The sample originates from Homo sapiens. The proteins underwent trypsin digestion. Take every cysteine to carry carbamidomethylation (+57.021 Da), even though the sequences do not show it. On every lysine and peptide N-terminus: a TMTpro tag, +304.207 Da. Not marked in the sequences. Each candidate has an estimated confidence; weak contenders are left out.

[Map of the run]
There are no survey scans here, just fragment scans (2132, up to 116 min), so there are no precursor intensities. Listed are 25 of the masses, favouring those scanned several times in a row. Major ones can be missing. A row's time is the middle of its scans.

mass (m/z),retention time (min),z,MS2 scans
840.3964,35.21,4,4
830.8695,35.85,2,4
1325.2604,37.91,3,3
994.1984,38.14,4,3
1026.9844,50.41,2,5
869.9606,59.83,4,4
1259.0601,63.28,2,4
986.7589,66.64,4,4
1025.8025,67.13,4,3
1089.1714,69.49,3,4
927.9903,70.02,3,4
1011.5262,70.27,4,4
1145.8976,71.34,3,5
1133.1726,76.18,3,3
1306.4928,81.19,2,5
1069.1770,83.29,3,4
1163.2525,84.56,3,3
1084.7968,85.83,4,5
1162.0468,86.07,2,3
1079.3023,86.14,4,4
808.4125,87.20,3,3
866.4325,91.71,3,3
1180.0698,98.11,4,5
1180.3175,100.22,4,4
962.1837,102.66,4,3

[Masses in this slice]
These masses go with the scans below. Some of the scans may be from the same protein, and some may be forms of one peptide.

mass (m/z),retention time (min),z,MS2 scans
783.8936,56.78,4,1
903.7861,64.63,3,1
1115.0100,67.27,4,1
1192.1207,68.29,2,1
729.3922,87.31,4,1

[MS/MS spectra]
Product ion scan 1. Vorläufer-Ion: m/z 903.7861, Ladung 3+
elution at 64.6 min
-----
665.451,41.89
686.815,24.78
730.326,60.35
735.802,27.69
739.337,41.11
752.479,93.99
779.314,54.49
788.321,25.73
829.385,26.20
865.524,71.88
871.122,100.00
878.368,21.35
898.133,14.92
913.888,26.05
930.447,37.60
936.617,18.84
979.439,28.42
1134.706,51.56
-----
Annotated peaks: 665.451 -> y3, 739.337 -> b11-98^2+, 752.479 -> y4, 779.314 -> b11-18^2+, 788.321 -> b11^2+, 871.122 -> parent-98^3+, 878.368 -> b13-18^2+, 913.888 -> b14-18^2+, 930.447 -> b15-98^2+, 936.617 -> y6, 979.439 -> b15^2+, 1134.706 -> y8
Suggested sequence: SGRDY[Phospho]STVSAS[Phospho]PTALSTLK, 0.30; or SGRDYSTVS[Phospho]AS[Phospho]PTALSTLK, 0.05
These differ only in where the modification sits.

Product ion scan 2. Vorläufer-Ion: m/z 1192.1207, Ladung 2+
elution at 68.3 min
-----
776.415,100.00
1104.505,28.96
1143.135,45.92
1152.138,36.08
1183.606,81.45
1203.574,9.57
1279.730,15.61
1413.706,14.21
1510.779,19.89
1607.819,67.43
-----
Annotated peaks: 776.415 -> b5, 1104.505 -> y9, 1143.135 -> parent-98^2+, 1183.606 -> parent-17^2+, 1203.574 -> y10, 1279.730 -> b10, 1413.706 -> y12, 1510.779 -> y13, 1607.819 -> y14
Suggested sequence: ATGNQPPPLVGTY[Phospho]NTLLSR, 0.90

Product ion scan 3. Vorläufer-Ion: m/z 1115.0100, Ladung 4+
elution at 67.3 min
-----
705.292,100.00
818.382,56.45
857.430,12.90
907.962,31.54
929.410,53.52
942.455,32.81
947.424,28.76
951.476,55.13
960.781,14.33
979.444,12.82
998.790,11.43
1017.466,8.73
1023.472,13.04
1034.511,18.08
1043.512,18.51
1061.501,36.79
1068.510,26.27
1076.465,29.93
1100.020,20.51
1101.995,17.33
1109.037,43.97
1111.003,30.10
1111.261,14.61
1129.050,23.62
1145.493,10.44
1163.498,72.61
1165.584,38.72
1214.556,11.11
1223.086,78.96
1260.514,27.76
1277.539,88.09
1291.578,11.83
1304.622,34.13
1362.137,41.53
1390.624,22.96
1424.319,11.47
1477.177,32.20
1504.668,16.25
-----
Annotated peaks: 705.292 -> y5, 818.382 -> y6, 907.962 -> b15^2+, 929.410 -> y7-18, 942.455 -> b16-18^2+, 947.424 -> y7, 951.476 -> b16^2+, 1034.511 -> b18-18^2+, 1043.512 -> b18^2+, 1076.465 -> y8, 1100.020 -> b19-18^2+, 1109.037 -> b19^2+, 1145.493 -> y9-18, 1163.498 -> y9, 1165.584 -> b20^2+, 1223.086 -> b21^2+, 1260.514 -> y10-17, 1277.539 -> y10, 1304.622 -> b22^2+, 1362.137 -> b23^2+, 1390.624 -> y11, 1477.177 -> b25^2+, 1504.668 -> y12
Suggested sequence: TSPLTSPTNCSHGGLSPSMLDYDTENLNSEEIY[Phospho]SSLR, 0.90

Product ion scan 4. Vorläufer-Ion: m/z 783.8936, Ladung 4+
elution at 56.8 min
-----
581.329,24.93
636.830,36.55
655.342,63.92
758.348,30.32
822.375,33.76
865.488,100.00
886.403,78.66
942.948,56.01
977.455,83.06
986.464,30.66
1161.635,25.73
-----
Annotated peaks: 636.830 -> b5^2+, 758.348 -> b6^2+, 822.375 -> b7^2+, 865.488 -> y9, 886.403 -> b8^2+, 942.948 -> b9^2+, 977.455 -> b10-18^2+, 986.464 -> b10^2+, 1161.635 -> y13
Suggested sequence: MKDCEY[Phospho]QQISPGAAPLPASPGAR, 0.90

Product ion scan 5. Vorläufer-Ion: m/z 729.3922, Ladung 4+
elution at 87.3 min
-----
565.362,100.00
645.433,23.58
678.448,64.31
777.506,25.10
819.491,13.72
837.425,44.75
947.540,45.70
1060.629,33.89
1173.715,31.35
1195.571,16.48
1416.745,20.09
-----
Annotated peaks: 565.362 -> y2, 645.433 -> b3, 678.448 -> y3, 777.506 -> y4, 819.491 -> b5, 947.540 -> b6, 1060.629 -> b7, 1173.715 -> b8, 1416.745 -> b9
Suggested sequence: LINSSQLLY[Phospho]QEYSDVVLNK, 0.90; or LINSSQLLYQEY[Phospho]SDVVLNK, 0.05
These differ only in where the modification sits.

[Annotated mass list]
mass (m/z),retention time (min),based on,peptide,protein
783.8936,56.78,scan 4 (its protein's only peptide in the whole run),MKDCEY[Phospho]QQISPGAAPLPASPGAR,ZDHHC18 (rests on one peptide)
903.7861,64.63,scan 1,SGRDY[Phospho]STVSAS[Phospho]PTALSTLK (only a guess),"ARHGEF5, if the peptide is right"
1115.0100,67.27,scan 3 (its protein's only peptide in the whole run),TSPLTSPTNCSHGGLSPSMLDYDTENLNSEEIY[Phospho]SSLR,CLASP1 (or a close relative) (rests on one peptide)
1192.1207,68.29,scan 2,ATGNQPPPLVGTY[Phospho]NTLLSR,DCBLD2
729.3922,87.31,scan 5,LINSSQLLY[Phospho]QEYSDVVLNK (site uncertain),ARHGEF5